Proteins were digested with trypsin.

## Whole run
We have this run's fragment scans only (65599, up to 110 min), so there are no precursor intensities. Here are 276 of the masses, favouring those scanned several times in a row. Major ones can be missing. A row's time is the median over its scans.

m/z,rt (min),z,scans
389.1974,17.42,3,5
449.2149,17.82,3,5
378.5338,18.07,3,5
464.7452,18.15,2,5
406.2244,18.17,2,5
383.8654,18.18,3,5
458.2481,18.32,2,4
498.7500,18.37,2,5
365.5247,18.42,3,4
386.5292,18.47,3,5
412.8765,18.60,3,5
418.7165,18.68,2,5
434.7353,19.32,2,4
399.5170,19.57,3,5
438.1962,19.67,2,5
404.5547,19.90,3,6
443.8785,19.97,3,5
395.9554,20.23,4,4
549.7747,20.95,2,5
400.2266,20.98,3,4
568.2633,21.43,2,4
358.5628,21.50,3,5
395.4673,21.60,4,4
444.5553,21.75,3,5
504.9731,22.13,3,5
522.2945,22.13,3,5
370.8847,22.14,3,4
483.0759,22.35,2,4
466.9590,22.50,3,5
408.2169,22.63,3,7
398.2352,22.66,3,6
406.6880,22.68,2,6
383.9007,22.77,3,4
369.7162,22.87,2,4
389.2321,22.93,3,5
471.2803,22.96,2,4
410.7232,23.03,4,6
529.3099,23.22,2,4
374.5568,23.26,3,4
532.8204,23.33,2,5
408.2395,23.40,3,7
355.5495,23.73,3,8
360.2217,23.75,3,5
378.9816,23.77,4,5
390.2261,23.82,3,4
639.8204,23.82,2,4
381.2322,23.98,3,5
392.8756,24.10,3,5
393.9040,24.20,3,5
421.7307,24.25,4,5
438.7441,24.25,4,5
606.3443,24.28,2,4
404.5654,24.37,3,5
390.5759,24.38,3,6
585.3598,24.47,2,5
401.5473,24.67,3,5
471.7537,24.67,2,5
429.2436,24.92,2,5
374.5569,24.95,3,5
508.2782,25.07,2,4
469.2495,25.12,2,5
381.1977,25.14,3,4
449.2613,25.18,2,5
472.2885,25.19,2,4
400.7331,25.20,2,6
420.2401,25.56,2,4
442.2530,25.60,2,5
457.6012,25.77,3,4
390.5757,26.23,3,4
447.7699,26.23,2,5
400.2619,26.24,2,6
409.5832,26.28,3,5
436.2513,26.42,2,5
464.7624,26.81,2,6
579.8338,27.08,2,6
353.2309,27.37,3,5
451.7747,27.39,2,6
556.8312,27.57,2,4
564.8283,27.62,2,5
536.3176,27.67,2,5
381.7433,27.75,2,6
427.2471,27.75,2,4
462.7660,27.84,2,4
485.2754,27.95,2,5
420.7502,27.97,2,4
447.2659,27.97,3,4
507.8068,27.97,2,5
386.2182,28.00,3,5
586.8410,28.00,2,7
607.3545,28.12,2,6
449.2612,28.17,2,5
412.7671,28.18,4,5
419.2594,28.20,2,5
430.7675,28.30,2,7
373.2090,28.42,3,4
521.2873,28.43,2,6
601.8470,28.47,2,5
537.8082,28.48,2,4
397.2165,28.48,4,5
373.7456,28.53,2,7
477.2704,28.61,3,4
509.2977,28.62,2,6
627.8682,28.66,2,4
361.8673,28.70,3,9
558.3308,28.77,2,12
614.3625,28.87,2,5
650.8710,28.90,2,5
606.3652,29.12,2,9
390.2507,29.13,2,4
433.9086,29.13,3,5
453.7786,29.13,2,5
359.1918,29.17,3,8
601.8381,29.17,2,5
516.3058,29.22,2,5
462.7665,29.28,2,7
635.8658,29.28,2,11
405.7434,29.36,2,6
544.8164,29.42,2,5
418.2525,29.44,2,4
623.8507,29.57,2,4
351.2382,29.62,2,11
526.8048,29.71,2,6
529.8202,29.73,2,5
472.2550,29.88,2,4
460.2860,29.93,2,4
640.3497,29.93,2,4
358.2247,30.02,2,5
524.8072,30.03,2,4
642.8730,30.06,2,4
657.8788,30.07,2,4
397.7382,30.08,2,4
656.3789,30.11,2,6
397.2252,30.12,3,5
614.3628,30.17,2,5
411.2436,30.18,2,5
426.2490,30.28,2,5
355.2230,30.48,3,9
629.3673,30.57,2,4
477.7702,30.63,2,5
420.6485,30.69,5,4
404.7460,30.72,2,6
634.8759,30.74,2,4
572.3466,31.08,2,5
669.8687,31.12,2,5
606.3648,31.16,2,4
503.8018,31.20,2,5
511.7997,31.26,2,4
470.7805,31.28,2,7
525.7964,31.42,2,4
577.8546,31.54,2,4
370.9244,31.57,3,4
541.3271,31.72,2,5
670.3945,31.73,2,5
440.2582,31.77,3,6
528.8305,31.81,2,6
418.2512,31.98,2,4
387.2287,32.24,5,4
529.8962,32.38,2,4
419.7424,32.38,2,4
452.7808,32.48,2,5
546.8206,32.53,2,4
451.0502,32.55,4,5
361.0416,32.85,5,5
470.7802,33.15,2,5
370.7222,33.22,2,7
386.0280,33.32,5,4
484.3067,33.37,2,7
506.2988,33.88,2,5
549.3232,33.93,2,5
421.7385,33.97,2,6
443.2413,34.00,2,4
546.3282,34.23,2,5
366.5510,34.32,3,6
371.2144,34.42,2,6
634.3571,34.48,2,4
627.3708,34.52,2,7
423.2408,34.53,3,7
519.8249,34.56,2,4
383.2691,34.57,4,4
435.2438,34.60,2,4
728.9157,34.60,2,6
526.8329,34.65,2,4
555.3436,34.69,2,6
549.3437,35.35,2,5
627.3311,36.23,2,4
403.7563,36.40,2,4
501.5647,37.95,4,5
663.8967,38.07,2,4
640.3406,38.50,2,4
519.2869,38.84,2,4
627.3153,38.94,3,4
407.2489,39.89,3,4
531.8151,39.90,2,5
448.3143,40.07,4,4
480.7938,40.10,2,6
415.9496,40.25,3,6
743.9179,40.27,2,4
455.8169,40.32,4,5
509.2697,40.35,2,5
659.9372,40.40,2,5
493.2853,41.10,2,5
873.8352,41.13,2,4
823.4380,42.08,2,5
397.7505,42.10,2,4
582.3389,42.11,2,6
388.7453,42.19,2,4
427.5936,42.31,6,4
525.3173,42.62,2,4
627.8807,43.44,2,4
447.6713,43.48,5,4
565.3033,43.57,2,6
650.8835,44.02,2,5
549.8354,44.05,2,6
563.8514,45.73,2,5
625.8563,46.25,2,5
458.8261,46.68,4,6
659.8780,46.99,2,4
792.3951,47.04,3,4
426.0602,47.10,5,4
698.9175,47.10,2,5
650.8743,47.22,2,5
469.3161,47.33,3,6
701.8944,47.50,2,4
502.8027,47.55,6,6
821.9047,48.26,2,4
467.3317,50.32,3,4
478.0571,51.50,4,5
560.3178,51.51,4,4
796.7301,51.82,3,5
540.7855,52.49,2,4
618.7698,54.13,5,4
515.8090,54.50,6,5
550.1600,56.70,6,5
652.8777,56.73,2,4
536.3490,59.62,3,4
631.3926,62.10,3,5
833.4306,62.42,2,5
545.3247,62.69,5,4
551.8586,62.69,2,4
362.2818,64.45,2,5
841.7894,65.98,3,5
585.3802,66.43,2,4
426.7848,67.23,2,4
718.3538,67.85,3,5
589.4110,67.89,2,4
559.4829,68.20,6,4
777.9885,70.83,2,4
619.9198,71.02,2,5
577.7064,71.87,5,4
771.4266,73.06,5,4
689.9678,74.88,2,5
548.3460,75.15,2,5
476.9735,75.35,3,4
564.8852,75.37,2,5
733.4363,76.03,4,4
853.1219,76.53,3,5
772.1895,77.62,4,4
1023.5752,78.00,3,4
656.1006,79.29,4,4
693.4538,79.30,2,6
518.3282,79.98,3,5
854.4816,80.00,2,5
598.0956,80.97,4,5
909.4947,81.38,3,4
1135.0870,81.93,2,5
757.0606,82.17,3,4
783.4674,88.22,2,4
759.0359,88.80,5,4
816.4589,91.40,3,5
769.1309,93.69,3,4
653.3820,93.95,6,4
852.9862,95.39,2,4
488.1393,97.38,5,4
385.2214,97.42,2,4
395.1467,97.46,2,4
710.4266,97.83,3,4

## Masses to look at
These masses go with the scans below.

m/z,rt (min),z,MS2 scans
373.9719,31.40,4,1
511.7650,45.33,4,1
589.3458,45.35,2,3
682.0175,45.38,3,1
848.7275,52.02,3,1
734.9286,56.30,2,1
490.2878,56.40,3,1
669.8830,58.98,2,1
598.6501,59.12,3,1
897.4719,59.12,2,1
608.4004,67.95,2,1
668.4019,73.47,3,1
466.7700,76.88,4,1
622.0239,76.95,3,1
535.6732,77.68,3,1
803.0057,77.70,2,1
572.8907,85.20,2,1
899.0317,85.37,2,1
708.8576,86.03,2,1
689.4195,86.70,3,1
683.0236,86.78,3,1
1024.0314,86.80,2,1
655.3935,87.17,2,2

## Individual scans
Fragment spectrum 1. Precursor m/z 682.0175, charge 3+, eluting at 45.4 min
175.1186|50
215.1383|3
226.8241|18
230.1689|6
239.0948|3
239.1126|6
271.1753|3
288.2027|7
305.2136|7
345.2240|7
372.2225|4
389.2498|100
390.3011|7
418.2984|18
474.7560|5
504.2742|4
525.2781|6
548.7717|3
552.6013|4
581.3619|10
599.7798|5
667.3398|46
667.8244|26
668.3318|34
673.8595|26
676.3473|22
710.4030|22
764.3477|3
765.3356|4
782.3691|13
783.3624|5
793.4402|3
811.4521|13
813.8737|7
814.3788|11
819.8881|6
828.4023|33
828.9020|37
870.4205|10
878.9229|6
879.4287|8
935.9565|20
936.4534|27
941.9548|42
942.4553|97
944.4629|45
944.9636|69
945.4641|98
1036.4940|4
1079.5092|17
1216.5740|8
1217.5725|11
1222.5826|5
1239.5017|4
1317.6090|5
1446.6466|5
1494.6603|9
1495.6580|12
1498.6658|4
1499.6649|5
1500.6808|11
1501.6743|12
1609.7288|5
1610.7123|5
Ranking:
#1 (tmtpro)-IYETHTGRDYDTLR [0.99]
Explained peaks: {"y(1)": 175.1186, "internal TL": 215.1383, "internal TH": 239.1126, "y(2)-NH3": 271.1753, "y(2)": 288.2027, "whole tag": 305.2136, "y(3)-NH3": 372.2225, "y(3)": 389.2498, "a(1)": 390.3011, "b(1)": 418.2984, "b(5)²⁺": 474.7560, "y(4)": 504.2742, "b(6)²⁺": 525.2781, "y(9)²⁺": 548.7717, "b(2)": 581.3619, "y(5)": 667.3398, "y(11)²⁺": 667.8244, "y(11)²⁺ isotope": 668.3318, "prec-NH3³⁺": 676.3473, "b(3)": 710.4030, "y(6)-H2O": 764.3477, "y(6)-NH3": 765.3356, "y(6)": 782.3691, "b(4)-H2O": 793.4402, "b(4)": 811.4521, "y(13)²⁺": 813.8737, "y(13)²⁺ isotope": 814.3788, "b(11)-NH3²⁺": 819.8881, "b(11)²⁺": 828.4023, "b(11)²⁺ isotope": 828.9020, "b(12)-NH3²⁺": 870.4205, "b(12)²⁺": 878.9229, "b(12)²⁺ isotope": 879.4287, "y(9)-NH3": 1079.5092, "y(10)-NH3": 1216.5740, "y(10)-NH3 isotope": 1217.5725, "y(11)-NH3": 1317.6090, "y(12)-NH3": 1446.6466, "y(13)-NH3": 1609.7288}

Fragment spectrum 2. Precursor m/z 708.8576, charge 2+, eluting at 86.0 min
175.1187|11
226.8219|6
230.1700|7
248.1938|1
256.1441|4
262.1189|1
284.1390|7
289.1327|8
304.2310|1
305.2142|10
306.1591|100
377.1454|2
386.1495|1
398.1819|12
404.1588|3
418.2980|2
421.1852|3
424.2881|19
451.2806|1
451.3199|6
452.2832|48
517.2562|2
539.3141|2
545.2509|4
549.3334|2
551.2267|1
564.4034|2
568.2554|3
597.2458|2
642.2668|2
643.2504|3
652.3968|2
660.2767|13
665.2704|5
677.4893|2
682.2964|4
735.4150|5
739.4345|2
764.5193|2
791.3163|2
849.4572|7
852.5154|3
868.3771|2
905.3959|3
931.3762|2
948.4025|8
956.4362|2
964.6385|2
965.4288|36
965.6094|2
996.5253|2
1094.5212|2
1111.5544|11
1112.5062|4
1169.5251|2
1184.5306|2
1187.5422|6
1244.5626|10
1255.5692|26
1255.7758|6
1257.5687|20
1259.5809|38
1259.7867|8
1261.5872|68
Ranking:
#1 (tmtpro)-FPWNFDMR [0.99]
Explained peaks: {"y(1)": 175.1187, "internal PW-CO": 256.1441, "internal NF": 262.1189, "internal PW": 284.1390, "y(2)-NH3": 289.1327, "whole tag": 305.2142, "y(2)": 306.1591, "internal NFD": 377.1454, "internal PWN": 398.1819, "y(3)-NH3": 404.1588, "y(3)": 421.1852, "a(1)": 424.2881, "b(1)": 452.2832, "internal PWNF": 545.2509, "b(2)": 549.3334, "y(4)-NH3": 551.2267, "y(4)": 568.2554, "internal PWNFD": 660.2767, "y(5)-NH3": 665.2704, "y(5)": 682.2964, "b(3)": 735.4150, "internal PWNFDM": 791.3163, "b(4)": 849.4572, "y(6)": 868.3771, "y(7)-NH3": 948.4025, "y(7)": 965.4288, "b(5)": 996.5253, "b(6)-NH3": 1094.5212, "b(6)": 1111.5544}

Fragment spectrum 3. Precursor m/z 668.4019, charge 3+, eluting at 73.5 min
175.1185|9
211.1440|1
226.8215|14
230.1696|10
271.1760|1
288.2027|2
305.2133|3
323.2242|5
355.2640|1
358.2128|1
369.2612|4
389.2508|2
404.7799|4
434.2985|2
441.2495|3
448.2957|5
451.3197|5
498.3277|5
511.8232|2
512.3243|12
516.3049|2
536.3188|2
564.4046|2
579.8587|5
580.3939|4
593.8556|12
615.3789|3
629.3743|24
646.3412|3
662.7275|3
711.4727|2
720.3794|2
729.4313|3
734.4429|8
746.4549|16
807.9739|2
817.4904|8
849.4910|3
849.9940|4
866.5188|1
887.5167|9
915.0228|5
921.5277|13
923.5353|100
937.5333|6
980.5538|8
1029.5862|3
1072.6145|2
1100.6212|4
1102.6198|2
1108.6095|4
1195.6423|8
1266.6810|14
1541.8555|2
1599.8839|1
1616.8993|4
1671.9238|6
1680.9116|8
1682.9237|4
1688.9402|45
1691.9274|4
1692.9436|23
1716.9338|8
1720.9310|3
Ranking:
#1 (tmtpro)-K(tmtpro)ASQYAPLFTLR [0.99]
Explained peaks: {"y(1)": 175.1185, "y(2)-NH3": 271.1760, "y(2)": 288.2027, "whole tag": 305.2133, "internal PLF": 358.2128, "b(1)²⁺": 369.2612, "y(3)": 389.2508, "b(2)²⁺": 404.7799, "b(3)²⁺": 448.2957, "b(4)²⁺": 512.3243, "y(4)": 536.3188, "b(5)²⁺": 593.8556, "b(6)²⁺": 629.3743, "prec-NH3³⁺": 662.7275, "y(6)-NH3": 729.4313, "b(8)²⁺": 734.4429, "y(6)": 746.4549, "b(9)²⁺": 807.9739, "y(7)": 817.4904, "b(10)-H2O²⁺": 849.4910, "b(10)-NH3²⁺": 849.9940, "y(8)": 980.5538, "y(9)": 1108.6095, "y(10)": 1195.6423, "y(11)": 1266.6810}

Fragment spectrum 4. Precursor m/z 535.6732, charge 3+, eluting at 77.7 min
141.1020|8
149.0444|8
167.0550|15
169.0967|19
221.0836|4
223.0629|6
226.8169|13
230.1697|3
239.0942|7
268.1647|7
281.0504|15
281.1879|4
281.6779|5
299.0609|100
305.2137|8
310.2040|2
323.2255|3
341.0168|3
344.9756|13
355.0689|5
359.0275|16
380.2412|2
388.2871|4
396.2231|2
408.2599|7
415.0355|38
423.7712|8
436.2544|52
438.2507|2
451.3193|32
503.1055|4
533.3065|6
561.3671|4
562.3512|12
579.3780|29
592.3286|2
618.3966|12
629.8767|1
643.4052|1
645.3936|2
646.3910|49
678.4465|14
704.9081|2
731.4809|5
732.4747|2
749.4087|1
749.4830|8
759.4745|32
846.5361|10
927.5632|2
Ranking:
#1 (tmtpro)-MPILPAVQK(tmtpro) [0.99]
Explained peaks: {"internal PA-CO": 141.1020, "internal PA": 169.0967, "internal PAV": 268.1647, "y(2)-NH3²⁺": 281.6779, "whole tag": 305.2137, "internal PAVQ": 396.2231, "a(1)": 408.2599, "y(5)²⁺": 423.7712, "b(1)": 436.2544, "y(1)": 451.3193, "b(2)": 533.3065, "y(2)-H2O": 561.3671, "y(2)-NH3": 562.3512, "y(2)": 579.3780, "a(3)": 618.3966, "b(3)": 646.3910, "y(3)": 678.4465, "a(4)": 731.4809, "y(4)": 749.4830, "b(4)": 759.4745, "y(5)": 846.5361, "b(6)": 927.5632}

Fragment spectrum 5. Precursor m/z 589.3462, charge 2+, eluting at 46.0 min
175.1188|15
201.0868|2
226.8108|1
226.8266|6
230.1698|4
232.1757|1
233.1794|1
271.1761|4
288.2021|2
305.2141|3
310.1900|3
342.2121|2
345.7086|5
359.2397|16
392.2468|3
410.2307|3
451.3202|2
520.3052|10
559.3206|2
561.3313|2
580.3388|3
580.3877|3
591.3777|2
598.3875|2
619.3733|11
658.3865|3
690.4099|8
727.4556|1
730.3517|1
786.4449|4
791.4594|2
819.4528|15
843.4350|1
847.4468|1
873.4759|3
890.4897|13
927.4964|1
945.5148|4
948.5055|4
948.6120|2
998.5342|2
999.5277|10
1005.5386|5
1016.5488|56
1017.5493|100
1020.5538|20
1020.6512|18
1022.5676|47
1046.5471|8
Ranking:
#1 (tmtpro)-SQVAEALR [0.99]
Explained peaks: {"y(1)": 175.1188, "y(2)-NH3": 271.1761, "y(2)": 288.2021, "whole tag": 305.2141, "y(3)-NH3": 342.2121, "y(3)": 359.2397, "b(1)": 392.2468, "b(2)": 520.3052, "y(5)": 559.3206, "prec-H2O²⁺": 580.3388, "a(3)": 591.3777, "b(3)": 619.3733, "y(6)": 658.3865, "b(4)": 690.4099, "y(7)": 786.4449, "a(5)": 791.4594, "b(5)": 819.4528, "b(6)": 890.4897}

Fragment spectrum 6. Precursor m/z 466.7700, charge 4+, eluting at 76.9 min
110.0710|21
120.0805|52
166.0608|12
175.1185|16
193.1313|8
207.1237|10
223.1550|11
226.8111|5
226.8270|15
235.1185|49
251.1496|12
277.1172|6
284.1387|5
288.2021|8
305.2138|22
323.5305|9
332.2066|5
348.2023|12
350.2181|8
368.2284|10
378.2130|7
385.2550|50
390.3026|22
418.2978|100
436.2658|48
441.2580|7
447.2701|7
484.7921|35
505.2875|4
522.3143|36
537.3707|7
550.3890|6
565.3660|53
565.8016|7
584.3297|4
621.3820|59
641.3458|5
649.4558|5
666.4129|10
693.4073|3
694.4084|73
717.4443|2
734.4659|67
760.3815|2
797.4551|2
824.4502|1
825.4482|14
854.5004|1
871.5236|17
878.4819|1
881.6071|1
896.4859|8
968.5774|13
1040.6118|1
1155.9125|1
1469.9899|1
Ranking:
#1 (tmtpro)-LFEMAPHLVHPLR [0.99]
Explained peaks: {"Imm-H": 110.0710, "Imm-F": 120.0805, "y(1)": 175.1185, "y(3)²⁺": 193.1313, "internal PH-CO": 207.1237, "internal HL-CO": 223.1550, "internal PH": 235.1185, "internal HL": 251.1496, "internal FE": 277.1172, "y(2)": 288.2021, "whole tag": 305.2138, "y(8)³⁺": 323.5305, "internal PHL": 348.2023, "internal HLV": 350.2181, "y(3)-NH3": 368.2284, "y(3)": 385.2550, "a(1)": 390.3026, "b(1)": 418.2978, "y(7)²⁺": 436.2658, "internal PHLV": 447.2701, "y(8)²⁺": 484.7921, "y(4)-NH3": 505.2875, "y(4)": 522.3143, "a(2)": 537.3707, "b(2)": 565.3660, "b(7)²⁺": 565.8016, "internal PHLVH": 584.3297, "y(5)": 621.3820, "y(11)-H2O²⁺": 641.3458, "a(3)": 666.4129, "b(3)": 694.4084, "y(6)-NH3": 717.4443, "y(6)": 734.4659, "a(4)": 797.4551, "b(4)": 825.4482, "y(7)-NH3": 854.5004, "y(7)": 871.5236, "b(5)-H2O": 878.4819, "b(5)": 896.4859, "y(8)": 968.5774}

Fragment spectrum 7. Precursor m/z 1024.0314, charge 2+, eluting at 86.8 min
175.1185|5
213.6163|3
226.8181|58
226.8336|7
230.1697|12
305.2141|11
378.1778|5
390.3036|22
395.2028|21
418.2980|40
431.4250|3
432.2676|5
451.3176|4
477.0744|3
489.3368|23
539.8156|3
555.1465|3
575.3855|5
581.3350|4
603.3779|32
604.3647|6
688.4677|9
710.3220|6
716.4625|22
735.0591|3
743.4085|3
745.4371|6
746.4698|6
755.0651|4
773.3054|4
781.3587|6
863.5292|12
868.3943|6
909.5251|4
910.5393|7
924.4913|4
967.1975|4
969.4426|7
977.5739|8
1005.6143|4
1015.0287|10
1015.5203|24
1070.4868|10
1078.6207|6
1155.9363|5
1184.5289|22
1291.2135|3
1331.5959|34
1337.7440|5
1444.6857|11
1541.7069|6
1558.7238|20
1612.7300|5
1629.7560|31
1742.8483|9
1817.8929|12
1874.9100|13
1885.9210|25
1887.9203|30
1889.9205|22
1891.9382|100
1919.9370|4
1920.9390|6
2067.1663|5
Ranking:
#1 (tmtpro)-LANIFNTTSAWEYGR [0.99]
Explained peaks: {"y(1)": 175.1185, "whole tag": 305.2141, "y(3)-NH3": 378.1778, "a(1)": 390.3036, "y(3)": 395.2028, "b(1)": 418.2980, "b(2)": 489.3368, "a(3)": 575.3855, "b(3)": 603.3779, "a(4)": 688.4677, "y(5)": 710.3220, "b(4)": 716.4625, "y(6)": 781.3587, "b(5)": 863.5292, "y(7)": 868.3943, "y(8)": 969.4426, "b(6)": 977.5739, "prec-H2O²⁺": 1015.0287, "prec-NH3²⁺": 1015.5203, "y(9)": 1070.4868, "b(7)": 1078.6207, "y(10)": 1184.5289, "y(11)": 1331.5959, "b(10)": 1337.7440, "y(12)": 1444.6857, "y(13)-NH3": 1541.7069, "y(13)": 1558.7238, "y(14)-NH3": 1612.7300, "y(14)": 1629.7560}

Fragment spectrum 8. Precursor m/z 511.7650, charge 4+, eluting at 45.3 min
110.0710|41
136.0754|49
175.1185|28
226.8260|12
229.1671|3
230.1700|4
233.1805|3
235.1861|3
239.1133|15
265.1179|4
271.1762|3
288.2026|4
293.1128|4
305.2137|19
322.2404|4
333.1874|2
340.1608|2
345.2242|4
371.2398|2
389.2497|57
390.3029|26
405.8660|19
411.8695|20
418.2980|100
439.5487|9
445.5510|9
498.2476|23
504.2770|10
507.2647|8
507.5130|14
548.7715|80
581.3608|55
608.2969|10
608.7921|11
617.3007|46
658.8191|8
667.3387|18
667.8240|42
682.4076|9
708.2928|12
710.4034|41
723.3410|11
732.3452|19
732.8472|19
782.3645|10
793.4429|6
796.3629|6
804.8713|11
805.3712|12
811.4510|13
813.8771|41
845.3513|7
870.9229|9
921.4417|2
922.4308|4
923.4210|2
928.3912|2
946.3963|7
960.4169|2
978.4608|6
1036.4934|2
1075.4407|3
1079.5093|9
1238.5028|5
Same neutral mass as scan 1, at another charge and at about the same time. The peaks in common include that scan's y(2), y(3), y(4), y(5), y(6), y(9)²⁺, y(11)²⁺ and y(13)²⁺.
Ranking:
#1 (tmtpro)-IYETHTGRDYDTLR [0.99]
Explained peaks: {"Imm-H": 110.0710, "Imm-Y": 136.0754, "y(1)": 175.1185, "internal TH": 239.1133, "internal YE-CO": 265.1179, "y(2)-NH3": 271.1762, "y(2)": 288.2026, "internal YE": 293.1128, "whole tag": 305.2137, "internal THT": 340.1608, "y(3)-H2O": 371.2398, "y(3)": 389.2497, "a(1)": 390.3029, "y(10)³⁺": 411.8695, "b(1)": 418.2980, "y(11)³⁺": 445.5510, "y(8)²⁺": 498.2476, "y(4)": 504.2770, "prec-H2O⁴⁺": 507.2647, "prec-NH3⁴⁺": 507.5130, "y(9)²⁺": 548.7715, "b(2)": 581.3608, "y(10)-H2O²⁺": 608.2969, "y(10)-NH3²⁺": 608.7921, "y(10)²⁺": 617.3007, "y(11)-H2O²⁺": 658.8191, "y(5)": 667.3387, "y(11)²⁺": 667.8240, "a(3)": 682.4076, "b(3)": 710.4034, "y(12)-H2O²⁺": 723.3410, "y(12)²⁺": 732.3452, "y(12)²⁺ isotope": 732.8472, "y(6)": 782.3645, "b(4)-H2O": 793.4429, "y(13)-H2O²⁺": 804.8713, "y(13)-NH3²⁺": 805.3712, "b(4)": 811.4510, "y(13)²⁺": 813.8771, "y(7)-NH3": 921.4417, "y(8)-NH3": 978.4608, "y(9)-NH3": 1079.5093}

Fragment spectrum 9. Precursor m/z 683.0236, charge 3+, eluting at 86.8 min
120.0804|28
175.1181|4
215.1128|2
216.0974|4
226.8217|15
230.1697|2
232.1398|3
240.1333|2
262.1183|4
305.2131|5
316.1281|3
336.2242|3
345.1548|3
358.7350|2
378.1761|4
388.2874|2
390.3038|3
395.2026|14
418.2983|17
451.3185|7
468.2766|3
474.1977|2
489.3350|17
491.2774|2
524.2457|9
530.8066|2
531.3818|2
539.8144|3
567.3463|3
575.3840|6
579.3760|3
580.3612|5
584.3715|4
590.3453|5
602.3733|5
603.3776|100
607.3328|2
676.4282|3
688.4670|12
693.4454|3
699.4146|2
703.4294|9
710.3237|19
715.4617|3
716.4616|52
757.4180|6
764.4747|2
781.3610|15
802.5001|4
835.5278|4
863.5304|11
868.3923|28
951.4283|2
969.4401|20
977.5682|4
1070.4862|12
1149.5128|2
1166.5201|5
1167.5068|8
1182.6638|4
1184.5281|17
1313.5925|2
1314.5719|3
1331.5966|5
The same neutral mass as scan 7, at another charge and at about the same time. Shared peaks include scan 7's y(3), y(5), y(6), y(7), y(8), y(9), y(10) and y(11).
Ranking:
#1 (tmtpro)-LANIFNTTSAWEYGR [0.99]
Explained peaks: {"Imm-F": 120.0804, "y(1)": 175.1181, "y(2)-NH3": 215.1128, "internal NT": 216.0974, "y(2)": 232.1398, "internal FN": 262.1183, "whole tag": 305.2131, "internal WE": 316.1281, "internal SAW": 345.1548, "y(3)-NH3": 378.1761, "a(1)": 390.3038, "y(3)": 395.2026, "b(1)": 418.2983, "internal SAWE": 474.1977, "b(2)": 489.3350, "y(4)": 524.2457, "a(3)": 575.3840, "b(3)": 603.3776, "a(4)": 688.4670, "y(5)": 710.3237, "b(4)": 716.4616, "y(6)": 781.3610, "a(5)": 835.5278, "b(5)": 863.5304, "y(7)": 868.3923, "y(8)-H2O": 951.4283, "y(8)": 969.4401, "b(6)": 977.5682, "y(9)": 1070.4862, "y(10)-H2O": 1166.5201, "y(10)-NH3": 1167.5068, "y(10)": 1184.5281, "y(11)-H2O": 1313.5925, "y(11)-NH3": 1314.5719, "y(11)": 1331.5966}

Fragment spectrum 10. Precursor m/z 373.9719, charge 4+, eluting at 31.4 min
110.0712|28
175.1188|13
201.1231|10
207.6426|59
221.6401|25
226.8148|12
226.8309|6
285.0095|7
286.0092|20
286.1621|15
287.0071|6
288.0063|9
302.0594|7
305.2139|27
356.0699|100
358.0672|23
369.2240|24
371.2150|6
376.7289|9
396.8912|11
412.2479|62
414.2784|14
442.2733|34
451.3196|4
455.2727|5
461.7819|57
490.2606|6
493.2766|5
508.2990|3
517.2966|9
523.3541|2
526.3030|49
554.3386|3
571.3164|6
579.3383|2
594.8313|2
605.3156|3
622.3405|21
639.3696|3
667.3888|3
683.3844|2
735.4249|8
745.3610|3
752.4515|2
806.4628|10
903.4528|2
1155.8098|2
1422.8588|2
Ranking:
#1 (tmtpro)-HEVALNRPPR [0.99]
Explained peaks: {"Imm-H": 110.0712, "y(1)": 175.1188, "b(1)²⁺": 221.6401, "b(2)²⁺": 286.1621, "whole tag": 305.2139, "y(3)": 369.2240, "b(4)²⁺": 371.2150, "y(6)²⁺": 376.7289, "y(7)²⁺": 412.2479, "a(1)": 414.2784, "b(1)": 442.2733, "internal ALNR": 455.2727, "y(8)²⁺": 461.7819, "y(4)-NH3": 508.2990, "y(9)-H2O²⁺": 517.2966, "y(9)²⁺": 526.3030, "b(2)": 571.3164, "y(5)-NH3": 622.3405, "y(5)": 639.3696, "y(6)-NH3": 735.4249, "y(6)": 752.4515, "y(7)-NH3": 806.4628}

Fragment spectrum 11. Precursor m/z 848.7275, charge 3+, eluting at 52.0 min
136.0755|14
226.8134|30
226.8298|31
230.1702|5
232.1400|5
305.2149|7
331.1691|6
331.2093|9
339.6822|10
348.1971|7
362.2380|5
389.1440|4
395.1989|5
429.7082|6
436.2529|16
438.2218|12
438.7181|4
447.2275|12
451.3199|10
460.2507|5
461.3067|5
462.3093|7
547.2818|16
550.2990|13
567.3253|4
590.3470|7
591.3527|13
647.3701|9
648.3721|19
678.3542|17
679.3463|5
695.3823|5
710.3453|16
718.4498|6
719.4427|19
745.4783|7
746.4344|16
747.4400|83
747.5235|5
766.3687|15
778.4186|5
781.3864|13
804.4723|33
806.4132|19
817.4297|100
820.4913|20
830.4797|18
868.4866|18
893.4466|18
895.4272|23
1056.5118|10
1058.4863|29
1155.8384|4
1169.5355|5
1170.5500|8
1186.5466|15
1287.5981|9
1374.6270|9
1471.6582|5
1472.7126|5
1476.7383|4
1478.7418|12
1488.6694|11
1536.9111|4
Ranking:
#1 (tmtpro)-MNQQSYNSTQYNAYSEVGR [0.99]
Explained peaks: {"Imm-Y": 136.0755, "y(2)": 232.1400, "whole tag": 305.2149, "y(3)": 331.2093, "b(1)": 436.2529, "y(4)": 460.2507, "y(5)": 547.2818, "b(2)": 550.2990, "b(3)": 678.3542, "y(6)": 710.3453, "a(4)": 778.4186, "y(7)": 781.3864, "b(4)": 806.4132, "b(5)": 893.4466, "y(8)": 895.4272, "b(6)": 1056.5118, "y(9)": 1058.4863, "b(7)": 1170.5500, "y(10)": 1186.5466, "y(11)": 1287.5981, "y(12)": 1374.6270, "y(13)": 1488.6694}

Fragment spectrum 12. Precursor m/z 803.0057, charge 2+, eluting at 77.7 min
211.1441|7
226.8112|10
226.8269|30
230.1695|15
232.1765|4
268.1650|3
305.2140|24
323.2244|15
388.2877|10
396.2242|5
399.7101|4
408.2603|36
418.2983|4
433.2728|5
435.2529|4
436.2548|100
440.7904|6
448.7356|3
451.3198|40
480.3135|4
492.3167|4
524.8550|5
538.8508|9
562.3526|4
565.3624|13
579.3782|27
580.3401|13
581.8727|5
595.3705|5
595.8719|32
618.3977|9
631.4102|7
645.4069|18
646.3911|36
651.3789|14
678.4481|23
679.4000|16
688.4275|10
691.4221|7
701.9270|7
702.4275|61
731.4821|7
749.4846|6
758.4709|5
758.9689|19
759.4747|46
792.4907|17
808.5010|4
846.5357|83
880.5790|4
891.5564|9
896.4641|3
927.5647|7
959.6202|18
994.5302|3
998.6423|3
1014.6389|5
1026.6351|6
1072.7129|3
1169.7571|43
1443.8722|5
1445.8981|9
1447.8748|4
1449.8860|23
Same neutral mass as scan 4, at another charge and at about the same time. Recurring here: that scan's b(3), b(4), b(6), y(1), y(2), y(3), y(4) and y(5).
Ranking:
#1 (tmtpro)-MPILPAVQK(tmtpro) [0.99]
Explained peaks: {"internal PI": 211.1441, "internal PAV": 268.1650, "whole tag": 305.2140, "internal PAVQ": 396.2242, "a(1)": 408.2603, "b(1)": 436.2548, "y(1)": 451.3198, "y(6)²⁺": 480.3135, "internal PILPA": 492.3167, "y(2)-NH3": 562.3526, "y(2)": 579.3782, "a(3)": 618.3977, "b(3)": 646.3911, "y(3)": 678.4481, "a(4)": 731.4821, "y(4)": 749.4846, "b(4)": 759.4747, "y(5)": 846.5357, "b(6)": 927.5647, "y(6)": 959.6202, "a(7)": 998.6423, "b(7)": 1026.6351, "y(7)": 1072.7129, "y(8)": 1169.7571}

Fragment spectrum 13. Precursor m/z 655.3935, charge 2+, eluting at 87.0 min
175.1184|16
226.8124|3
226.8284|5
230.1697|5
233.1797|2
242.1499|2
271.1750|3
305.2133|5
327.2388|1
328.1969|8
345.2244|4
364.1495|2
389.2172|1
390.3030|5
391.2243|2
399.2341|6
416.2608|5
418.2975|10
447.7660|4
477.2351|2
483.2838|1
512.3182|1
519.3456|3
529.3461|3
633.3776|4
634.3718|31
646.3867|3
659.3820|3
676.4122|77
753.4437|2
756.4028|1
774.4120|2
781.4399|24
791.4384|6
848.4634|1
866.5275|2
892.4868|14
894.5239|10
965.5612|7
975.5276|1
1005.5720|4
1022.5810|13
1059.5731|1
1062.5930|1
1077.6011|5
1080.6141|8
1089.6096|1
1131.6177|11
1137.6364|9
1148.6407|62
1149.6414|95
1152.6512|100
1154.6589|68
Ranking:
#1 (tmtpro)-LTDFLAGIR [0.99]
Explained peaks: {"y(1)": 175.1184, "internal LAG": 242.1499, "y(2)-NH3": 271.1750, "whole tag": 305.2133, "y(3)-NH3": 328.1969, "y(3)": 345.2244, "internal TDF": 364.1495, "internal FLAG": 389.2172, "a(1)": 390.3030, "y(4)-NH3": 399.2341, "y(4)": 416.2608, "b(1)": 418.2975, "internal TDFL": 477.2351, "y(5)-NH3": 512.3182, "b(2)": 519.3456, "y(5)": 529.3461, "b(3)": 634.3718, "prec-H2O²⁺": 646.3867, "y(6)-NH3": 659.3820, "y(6)": 676.4122, "a(4)": 753.4437, "y(7)-NH3": 774.4120, "b(4)": 781.4399, "y(7)": 791.4384, "a(5)": 866.5275, "y(8)": 892.4868, "b(5)": 894.5239, "b(6)": 965.5612, "b(7)": 1022.5810}

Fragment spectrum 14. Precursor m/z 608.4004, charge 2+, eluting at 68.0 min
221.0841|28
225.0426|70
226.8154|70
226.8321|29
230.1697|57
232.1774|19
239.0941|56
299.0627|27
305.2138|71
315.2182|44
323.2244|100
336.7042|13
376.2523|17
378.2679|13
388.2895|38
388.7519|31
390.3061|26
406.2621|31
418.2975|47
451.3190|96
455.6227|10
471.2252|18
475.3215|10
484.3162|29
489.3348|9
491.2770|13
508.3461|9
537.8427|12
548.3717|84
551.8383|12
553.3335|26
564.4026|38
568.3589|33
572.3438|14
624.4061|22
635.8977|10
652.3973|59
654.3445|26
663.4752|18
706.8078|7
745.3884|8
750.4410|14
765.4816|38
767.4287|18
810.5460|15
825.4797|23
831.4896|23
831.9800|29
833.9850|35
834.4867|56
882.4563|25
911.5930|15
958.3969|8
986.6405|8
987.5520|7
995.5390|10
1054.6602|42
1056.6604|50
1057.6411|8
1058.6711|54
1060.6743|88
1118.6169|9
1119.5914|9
Ranking: none found

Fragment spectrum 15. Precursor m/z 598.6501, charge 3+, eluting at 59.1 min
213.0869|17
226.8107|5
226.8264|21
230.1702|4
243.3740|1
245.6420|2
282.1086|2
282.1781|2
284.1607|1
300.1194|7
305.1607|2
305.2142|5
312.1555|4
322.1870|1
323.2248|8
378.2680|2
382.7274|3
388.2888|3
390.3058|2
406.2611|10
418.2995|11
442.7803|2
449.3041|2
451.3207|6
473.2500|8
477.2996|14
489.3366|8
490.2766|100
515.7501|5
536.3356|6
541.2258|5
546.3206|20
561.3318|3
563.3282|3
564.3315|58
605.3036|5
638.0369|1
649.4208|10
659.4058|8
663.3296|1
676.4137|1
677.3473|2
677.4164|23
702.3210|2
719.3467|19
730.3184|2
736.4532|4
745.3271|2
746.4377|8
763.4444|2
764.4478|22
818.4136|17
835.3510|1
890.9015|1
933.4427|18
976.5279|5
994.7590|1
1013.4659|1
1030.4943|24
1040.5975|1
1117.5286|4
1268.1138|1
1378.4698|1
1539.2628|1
Ranking:
#1 (tmtpro)-TASISPDVNDPAFR [0.99]
Explained peaks: {"internal PD": 213.0869, "y(4)²⁺": 245.6420, "internal SPD-H2O": 282.1086, "internal SPD": 300.1194, "y(2)-NH3": 305.1607, "whole tag": 305.2142, "internal PDV": 312.1555, "y(2)": 322.1870, "a(1)": 378.2680, "b(1)": 406.2611, "a(2)": 449.3041, "y(4)-NH3": 473.2500, "b(2)": 477.2996, "y(4)": 490.2766, "y(9)²⁺": 515.7501, "a(3)": 536.3356, "internal PDVND": 541.2258, "b(3)-H2O": 546.3206, "b(3)": 564.3315, "y(5)": 605.3036, "a(4)": 649.4208, "b(4)-H2O": 659.4058, "b(4)": 677.4164, "y(6)-NH3": 702.3210, "y(6)": 719.3467, "a(5)": 736.4532, "b(5)-H2O": 746.4377, "b(5)": 764.4478, "y(7)": 818.4136, "y(8)": 933.4427, "b(7)": 976.5279, "y(9)-NH3": 1013.4659, "y(9)": 1030.4943, "y(10)": 1117.5286}

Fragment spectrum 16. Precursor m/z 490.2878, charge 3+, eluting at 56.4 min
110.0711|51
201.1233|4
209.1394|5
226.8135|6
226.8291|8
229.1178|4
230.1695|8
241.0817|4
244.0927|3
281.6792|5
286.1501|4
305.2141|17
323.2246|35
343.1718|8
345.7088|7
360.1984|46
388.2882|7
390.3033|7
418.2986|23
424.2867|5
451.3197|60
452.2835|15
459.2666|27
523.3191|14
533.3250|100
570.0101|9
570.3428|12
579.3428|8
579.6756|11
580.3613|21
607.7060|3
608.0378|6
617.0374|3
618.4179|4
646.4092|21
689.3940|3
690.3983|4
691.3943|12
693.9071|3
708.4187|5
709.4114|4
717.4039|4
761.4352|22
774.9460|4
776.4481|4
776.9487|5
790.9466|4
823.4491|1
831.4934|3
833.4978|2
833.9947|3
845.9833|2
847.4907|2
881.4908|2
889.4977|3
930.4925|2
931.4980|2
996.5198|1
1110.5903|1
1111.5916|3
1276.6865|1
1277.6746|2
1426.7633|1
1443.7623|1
Ranking:
#1 (tmtpro)-IDIDQEK(tmtpro) [0.90]
Explained peaks: {"internal DI-CO": 201.1233, "internal DI": 229.1178, "internal DQ": 244.0927, "y(2)-H2O²⁺": 281.6792, "whole tag": 305.2141, "y(3)-H2O²⁺": 345.7088, "a(1)": 390.3033, "b(1)": 418.2986, "y(1)": 451.3197, "b(2)": 533.3250, "y(2)": 580.3613, "a(3)": 618.4179, "b(3)": 646.4092, "y(3)-NH3": 691.3943, "y(3)": 708.4187, "b(4)": 761.4352, "y(4)": 823.4491, "b(5)": 889.4977}

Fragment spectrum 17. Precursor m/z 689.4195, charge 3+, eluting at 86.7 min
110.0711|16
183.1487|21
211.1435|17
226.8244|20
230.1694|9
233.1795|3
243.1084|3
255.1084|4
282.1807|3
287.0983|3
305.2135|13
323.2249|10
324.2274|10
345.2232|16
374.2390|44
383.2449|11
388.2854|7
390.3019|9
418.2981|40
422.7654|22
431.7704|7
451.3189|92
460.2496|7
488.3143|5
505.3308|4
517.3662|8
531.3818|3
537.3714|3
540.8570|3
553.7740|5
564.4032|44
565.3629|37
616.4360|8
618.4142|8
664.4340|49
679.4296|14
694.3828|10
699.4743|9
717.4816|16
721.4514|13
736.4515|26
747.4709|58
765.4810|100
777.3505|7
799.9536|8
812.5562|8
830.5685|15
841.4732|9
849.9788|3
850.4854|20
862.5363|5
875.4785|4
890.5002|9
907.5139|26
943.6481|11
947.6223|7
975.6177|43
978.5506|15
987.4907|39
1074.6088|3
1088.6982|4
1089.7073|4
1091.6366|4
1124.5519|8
Ranking:
#1 (tmtpro)-IFVTPIIAGNGDIK(tmtpro) [0.99]
Explained peaks: {"internal PI-CO": 183.1487, "internal PI": 211.1435, "internal AGN": 243.1084, "internal NGD": 287.0983, "whole tag": 305.2135, "internal PII": 324.2274, "a(1)": 390.3019, "b(1)": 418.2981, "y(1)": 451.3189, "a(2)": 537.3714, "y(2)": 564.4032, "b(2)": 565.3629, "b(3)": 664.4340, "y(3)": 679.4296, "y(4)": 736.4515, "b(4)-H2O": 747.4709, "b(4)": 765.4810, "y(5)": 850.4854, "b(5)": 862.5363, "y(6)": 907.5139, "a(6)": 947.6223, "b(6)": 975.6177, "y(7)": 978.5506, "y(8)-NH3": 1074.6088, "b(7)": 1088.6982, "b(7) isotope": 1089.7073, "y(8)": 1091.6366}

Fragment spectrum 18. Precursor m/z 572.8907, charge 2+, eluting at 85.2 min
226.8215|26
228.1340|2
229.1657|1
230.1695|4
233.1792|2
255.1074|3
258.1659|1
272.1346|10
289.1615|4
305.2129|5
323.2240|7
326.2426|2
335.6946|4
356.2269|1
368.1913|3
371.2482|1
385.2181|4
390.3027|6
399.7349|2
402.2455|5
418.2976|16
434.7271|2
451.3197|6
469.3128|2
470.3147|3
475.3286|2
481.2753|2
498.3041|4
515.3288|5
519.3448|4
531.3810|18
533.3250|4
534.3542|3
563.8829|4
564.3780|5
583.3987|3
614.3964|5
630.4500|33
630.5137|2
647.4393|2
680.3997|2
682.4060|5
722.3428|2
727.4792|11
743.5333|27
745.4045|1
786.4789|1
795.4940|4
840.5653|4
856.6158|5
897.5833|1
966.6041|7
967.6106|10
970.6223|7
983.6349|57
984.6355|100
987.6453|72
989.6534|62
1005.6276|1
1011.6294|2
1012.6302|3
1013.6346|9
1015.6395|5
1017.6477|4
Ranking:
#1 (tmtpro)-LLVLLNR [0.60]
#2 (tmtpro)-LLVILNR [0.35]
The I/L forms fit the peaks equally well.
Explained peaks for the first candidate: {"y(4)²⁺": 258.1659, "y(2)-NH3": 272.1346, "y(2)": 289.1615, "whole tag": 305.2129, "internal LVL": 326.2426, "y(3)-NH3": 385.2181, "a(1)": 390.3027, "y(3)": 402.2455, "b(1)": 418.2976, "y(4)-NH3": 498.3041, "y(4)": 515.3288, "b(2)": 531.3810, "prec-H2O²⁺": 563.8829, "prec-NH3²⁺": 564.3780, "y(5)": 614.3964, "b(3)": 630.4500, "y(6)": 727.4792, "b(4)": 743.5333, "b(5)": 856.6158}

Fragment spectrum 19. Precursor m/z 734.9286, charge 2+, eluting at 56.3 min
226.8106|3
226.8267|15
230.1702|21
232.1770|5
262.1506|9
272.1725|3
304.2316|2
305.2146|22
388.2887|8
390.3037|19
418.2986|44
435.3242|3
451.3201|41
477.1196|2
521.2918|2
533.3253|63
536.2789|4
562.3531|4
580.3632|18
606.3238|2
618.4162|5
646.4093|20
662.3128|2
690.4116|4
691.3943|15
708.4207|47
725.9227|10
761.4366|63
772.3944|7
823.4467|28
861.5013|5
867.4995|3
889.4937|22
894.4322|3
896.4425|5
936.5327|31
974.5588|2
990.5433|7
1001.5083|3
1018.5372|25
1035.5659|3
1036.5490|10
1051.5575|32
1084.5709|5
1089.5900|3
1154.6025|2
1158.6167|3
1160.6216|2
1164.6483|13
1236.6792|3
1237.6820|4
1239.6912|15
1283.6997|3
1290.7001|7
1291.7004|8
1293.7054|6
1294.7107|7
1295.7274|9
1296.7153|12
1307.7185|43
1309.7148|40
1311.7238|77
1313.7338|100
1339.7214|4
Same neutral mass as scan 16, at another charge and at about the same time. Shared peaks include scan 16's b(2), b(3), b(4), b(5), y(1), y(2), y(3) and y(4).
Ranking:
#1 (tmtpro)-IDIDQEK(tmtpro) [0.95]
Explained peaks: {"whole tag": 305.2146, "a(1)": 390.3037, "b(1)": 418.2986, "y(1)": 451.3201, "b(2)": 533.3253, "y(2)-H2O": 562.3531, "y(2)": 580.3632, "a(3)": 618.4162, "b(3)": 646.4093, "y(3)-H2O": 690.4116, "y(3)-NH3": 691.3943, "y(3)": 708.4207, "prec-H2O²⁺": 725.9227, "b(4)": 761.4366, "y(4)": 823.4467, "a(5)": 861.5013, "b(5)": 889.4937, "y(5)": 936.5327, "a(6)": 990.5433, "b(6)-NH3": 1001.5083, "b(6)": 1018.5372, "y(6)": 1051.5575}

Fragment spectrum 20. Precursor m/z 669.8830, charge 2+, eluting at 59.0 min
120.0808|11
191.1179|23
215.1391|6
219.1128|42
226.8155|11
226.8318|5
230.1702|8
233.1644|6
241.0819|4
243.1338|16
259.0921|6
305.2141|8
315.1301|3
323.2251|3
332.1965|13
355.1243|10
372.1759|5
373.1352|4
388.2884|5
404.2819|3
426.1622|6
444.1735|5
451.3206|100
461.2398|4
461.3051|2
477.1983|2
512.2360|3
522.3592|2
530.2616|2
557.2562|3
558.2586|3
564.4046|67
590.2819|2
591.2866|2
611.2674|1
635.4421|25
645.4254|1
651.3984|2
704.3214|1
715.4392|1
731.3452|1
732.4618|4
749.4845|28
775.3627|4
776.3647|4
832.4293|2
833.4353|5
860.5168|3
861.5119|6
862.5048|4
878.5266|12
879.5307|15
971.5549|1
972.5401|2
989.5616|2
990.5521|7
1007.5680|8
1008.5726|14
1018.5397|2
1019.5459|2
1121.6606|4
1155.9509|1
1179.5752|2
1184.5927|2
Ranking:
#1 AFIEENALK(tmtpro) [0.99]
Explained peaks: {"Imm-F": 120.0808, "a(2)": 191.1179, "internal IE-CO": 215.1391, "b(2)": 219.1128, "internal EE-H2O": 241.0819, "internal IE": 243.1338, "internal EE": 259.0921, "whole tag": 305.2141, "internal ENA": 315.1301, "b(3)": 332.1965, "internal EEN-H2O": 355.1243, "internal IEE": 372.1759, "internal EEN": 373.1352, "internal EENA": 444.1735, "y(1)": 451.3206, "b(4)": 461.2398, "y(2)": 564.4046, "b(5)": 590.2819, "y(3)": 635.4421, "b(6)": 704.3214, "y(4)-NH3": 732.4618, "y(4)": 749.4845, "b(7)": 775.3627, "y(5)-H2O": 860.5168, "y(5)": 878.5266, "y(6)-H2O": 989.5616, "y(6)-NH3": 990.5521, "y(6)": 1007.5680}

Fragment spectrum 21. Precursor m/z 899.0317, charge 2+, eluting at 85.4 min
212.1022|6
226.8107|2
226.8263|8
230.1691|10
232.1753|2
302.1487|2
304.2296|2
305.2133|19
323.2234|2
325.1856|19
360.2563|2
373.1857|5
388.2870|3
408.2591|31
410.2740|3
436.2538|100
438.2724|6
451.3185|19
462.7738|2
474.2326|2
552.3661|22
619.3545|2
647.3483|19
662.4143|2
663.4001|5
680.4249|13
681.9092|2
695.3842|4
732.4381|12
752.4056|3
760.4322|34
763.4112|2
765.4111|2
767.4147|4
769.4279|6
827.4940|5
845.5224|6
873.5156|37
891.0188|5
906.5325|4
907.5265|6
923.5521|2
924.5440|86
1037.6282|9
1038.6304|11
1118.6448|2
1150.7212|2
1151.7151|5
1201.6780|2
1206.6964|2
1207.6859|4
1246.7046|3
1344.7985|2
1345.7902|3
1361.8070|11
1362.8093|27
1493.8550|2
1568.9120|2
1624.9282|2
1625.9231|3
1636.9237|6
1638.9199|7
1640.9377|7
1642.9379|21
Ranking:
#1 (tmtpro)-MPNLLPFQTK(tmtpro) [0.99]
Explained peaks: {"internal PN": 212.1022, "whole tag": 305.2133, "internal PNL": 325.1856, "internal PFQ": 373.1857, "a(1)": 408.2591, "b(1)": 436.2538, "internal PNLL": 438.2724, "y(1)": 451.3185, "y(5)²⁺": 462.7738, "internal PFQT": 474.2326, "y(2)": 552.3661, "a(3)": 619.3545, "b(3)": 647.3483, "y(3)-H2O": 662.4143, "y(3)-NH3": 663.4001, "y(3)": 680.4249, "a(4)": 732.4381, "b(4)": 760.4322, "y(4)": 827.4940, "a(5)": 845.5224, "b(5)": 873.5156, "y(5)-H2O": 906.5325, "y(5)-NH3": 907.5265, "y(5)": 924.5440, "y(6)": 1037.6282, "y(6) isotope": 1038.6304, "y(7)": 1150.7212, "y(9)": 1361.8070}

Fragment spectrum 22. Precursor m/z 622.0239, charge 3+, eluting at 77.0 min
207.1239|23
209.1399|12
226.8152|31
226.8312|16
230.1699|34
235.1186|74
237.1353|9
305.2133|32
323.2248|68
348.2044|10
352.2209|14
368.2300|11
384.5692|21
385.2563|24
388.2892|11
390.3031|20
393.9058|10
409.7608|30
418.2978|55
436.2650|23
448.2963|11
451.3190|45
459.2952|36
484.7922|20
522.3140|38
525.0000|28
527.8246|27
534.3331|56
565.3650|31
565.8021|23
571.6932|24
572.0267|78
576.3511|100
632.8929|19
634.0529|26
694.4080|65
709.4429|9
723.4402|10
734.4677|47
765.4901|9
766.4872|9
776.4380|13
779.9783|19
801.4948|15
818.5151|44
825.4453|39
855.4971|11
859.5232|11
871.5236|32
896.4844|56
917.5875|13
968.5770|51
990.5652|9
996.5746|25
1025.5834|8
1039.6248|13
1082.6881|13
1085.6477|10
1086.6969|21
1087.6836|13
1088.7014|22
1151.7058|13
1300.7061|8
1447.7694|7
Same neutral mass as scan 6, at another charge and at about the same time. Shared peaks include that scan's b(7)²⁺, y(3), y(4), y(6), y(7), y(7)²⁺, y(8) and y(8)²⁺.
Ranking:
#1 (tmtpro)-LFEMAPHLVHPLR [0.99]
Explained peaks: {"whole tag": 305.2133, "internal PHL": 348.2044, "y(3)-NH3": 368.2300, "y(3)": 385.2563, "a(1)": 390.3031, "b(1)": 418.2978, "y(7)²⁺": 436.2650, "y(8)²⁺": 484.7922, "y(4)": 522.3140, "b(2)": 565.3650, "b(7)²⁺": 565.8021, "b(3)": 694.4080, "y(6)": 734.4677, "b(4)": 825.4453, "y(7)": 871.5236, "b(5)": 896.4844, "y(8)": 968.5770}

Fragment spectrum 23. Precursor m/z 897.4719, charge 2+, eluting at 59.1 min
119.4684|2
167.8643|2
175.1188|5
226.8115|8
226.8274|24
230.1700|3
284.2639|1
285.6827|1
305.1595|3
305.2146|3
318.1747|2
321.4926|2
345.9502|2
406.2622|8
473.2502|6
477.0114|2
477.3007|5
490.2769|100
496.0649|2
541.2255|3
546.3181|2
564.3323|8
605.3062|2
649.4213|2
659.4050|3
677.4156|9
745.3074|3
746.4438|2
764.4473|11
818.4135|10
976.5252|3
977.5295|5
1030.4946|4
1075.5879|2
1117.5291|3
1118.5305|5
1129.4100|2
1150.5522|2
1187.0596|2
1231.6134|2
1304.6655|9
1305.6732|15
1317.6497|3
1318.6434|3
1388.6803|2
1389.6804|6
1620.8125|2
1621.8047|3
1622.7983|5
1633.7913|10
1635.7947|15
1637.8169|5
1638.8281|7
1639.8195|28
Same neutral mass as scan 15, at another charge and at about the same time. Shared peaks include scan 15's b(4), b(5), b(7), y(4), y(5), y(7), y(9) and y(10).
Ranking:
#1 (tmtpro)-TASISPDVNDPAFR [0.99]
Explained peaks: {"y(1)": 175.1188, "y(2)-NH3": 305.1595, "whole tag": 305.2146, "b(1)": 406.2622, "y(4)-NH3": 473.2502, "b(2)": 477.3007, "y(4)": 490.2769, "internal PDVND": 541.2255, "b(3)-H2O": 546.3181, "b(3)": 564.3323, "y(5)": 605.3062, "a(4)": 649.4213, "b(4)-H2O": 659.4050, "b(4)": 677.4156, "b(5)-H2O": 746.4438, "b(5)": 764.4473, "y(7)": 818.4135, "b(7)": 976.5252, "y(9)": 1030.4946, "b(8)": 1075.5879, "y(10)": 1117.5291, "b(10)": 1304.6655, "b(10) isotope": 1305.6732, "y(12)": 1317.6497, "y(12) isotope": 1318.6434, "y(13)": 1388.6803}

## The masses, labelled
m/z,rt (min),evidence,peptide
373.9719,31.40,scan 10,(tmtpro)-HEVALNRPPR
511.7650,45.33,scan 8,(tmtpro)-IYETHTGRDYDTLR
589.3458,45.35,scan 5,(tmtpro)-SQVAEALR
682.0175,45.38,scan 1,(tmtpro)-IYETHTGRDYDTLR
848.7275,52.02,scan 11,(tmtpro)-MNQQSYNSTQYNAYSEVGR
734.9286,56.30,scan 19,(tmtpro)-IDIDQEK(tmtpro)
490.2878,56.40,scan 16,(tmtpro)-IDIDQEK(tmtpro)
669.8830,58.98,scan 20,AFIEENALK(tmtpro)
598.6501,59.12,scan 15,(tmtpro)-TASISPDVNDPAFR
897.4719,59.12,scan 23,(tmtpro)-TASISPDVNDPAFR
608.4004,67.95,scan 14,unlabelled
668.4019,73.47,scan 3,(tmtpro)-K(tmtpro)ASQYAPLFTLR
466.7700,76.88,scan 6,(tmtpro)-LFEMAPHLVHPLR
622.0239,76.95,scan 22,(tmtpro)-LFEMAPHLVHPLR
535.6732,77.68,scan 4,(tmtpro)-MPILPAVQK(tmtpro)
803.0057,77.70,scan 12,(tmtpro)-MPILPAVQK(tmtpro)
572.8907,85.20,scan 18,(tmtpro)-LLVLLNR (I or L uncertain)
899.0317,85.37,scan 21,(tmtpro)-MPNLLPFQTK(tmtpro)
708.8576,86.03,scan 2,(tmtpro)-FPWNFDMR
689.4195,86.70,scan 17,(tmtpro)-IFVTPIIAGNGDIK(tmtpro)
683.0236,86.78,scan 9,(tmtpro)-LANIFNTTSAWEYGR
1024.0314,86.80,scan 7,(tmtpro)-LANIFNTTSAWEYGR
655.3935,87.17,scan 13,(tmtpro)-LTDFLAGIR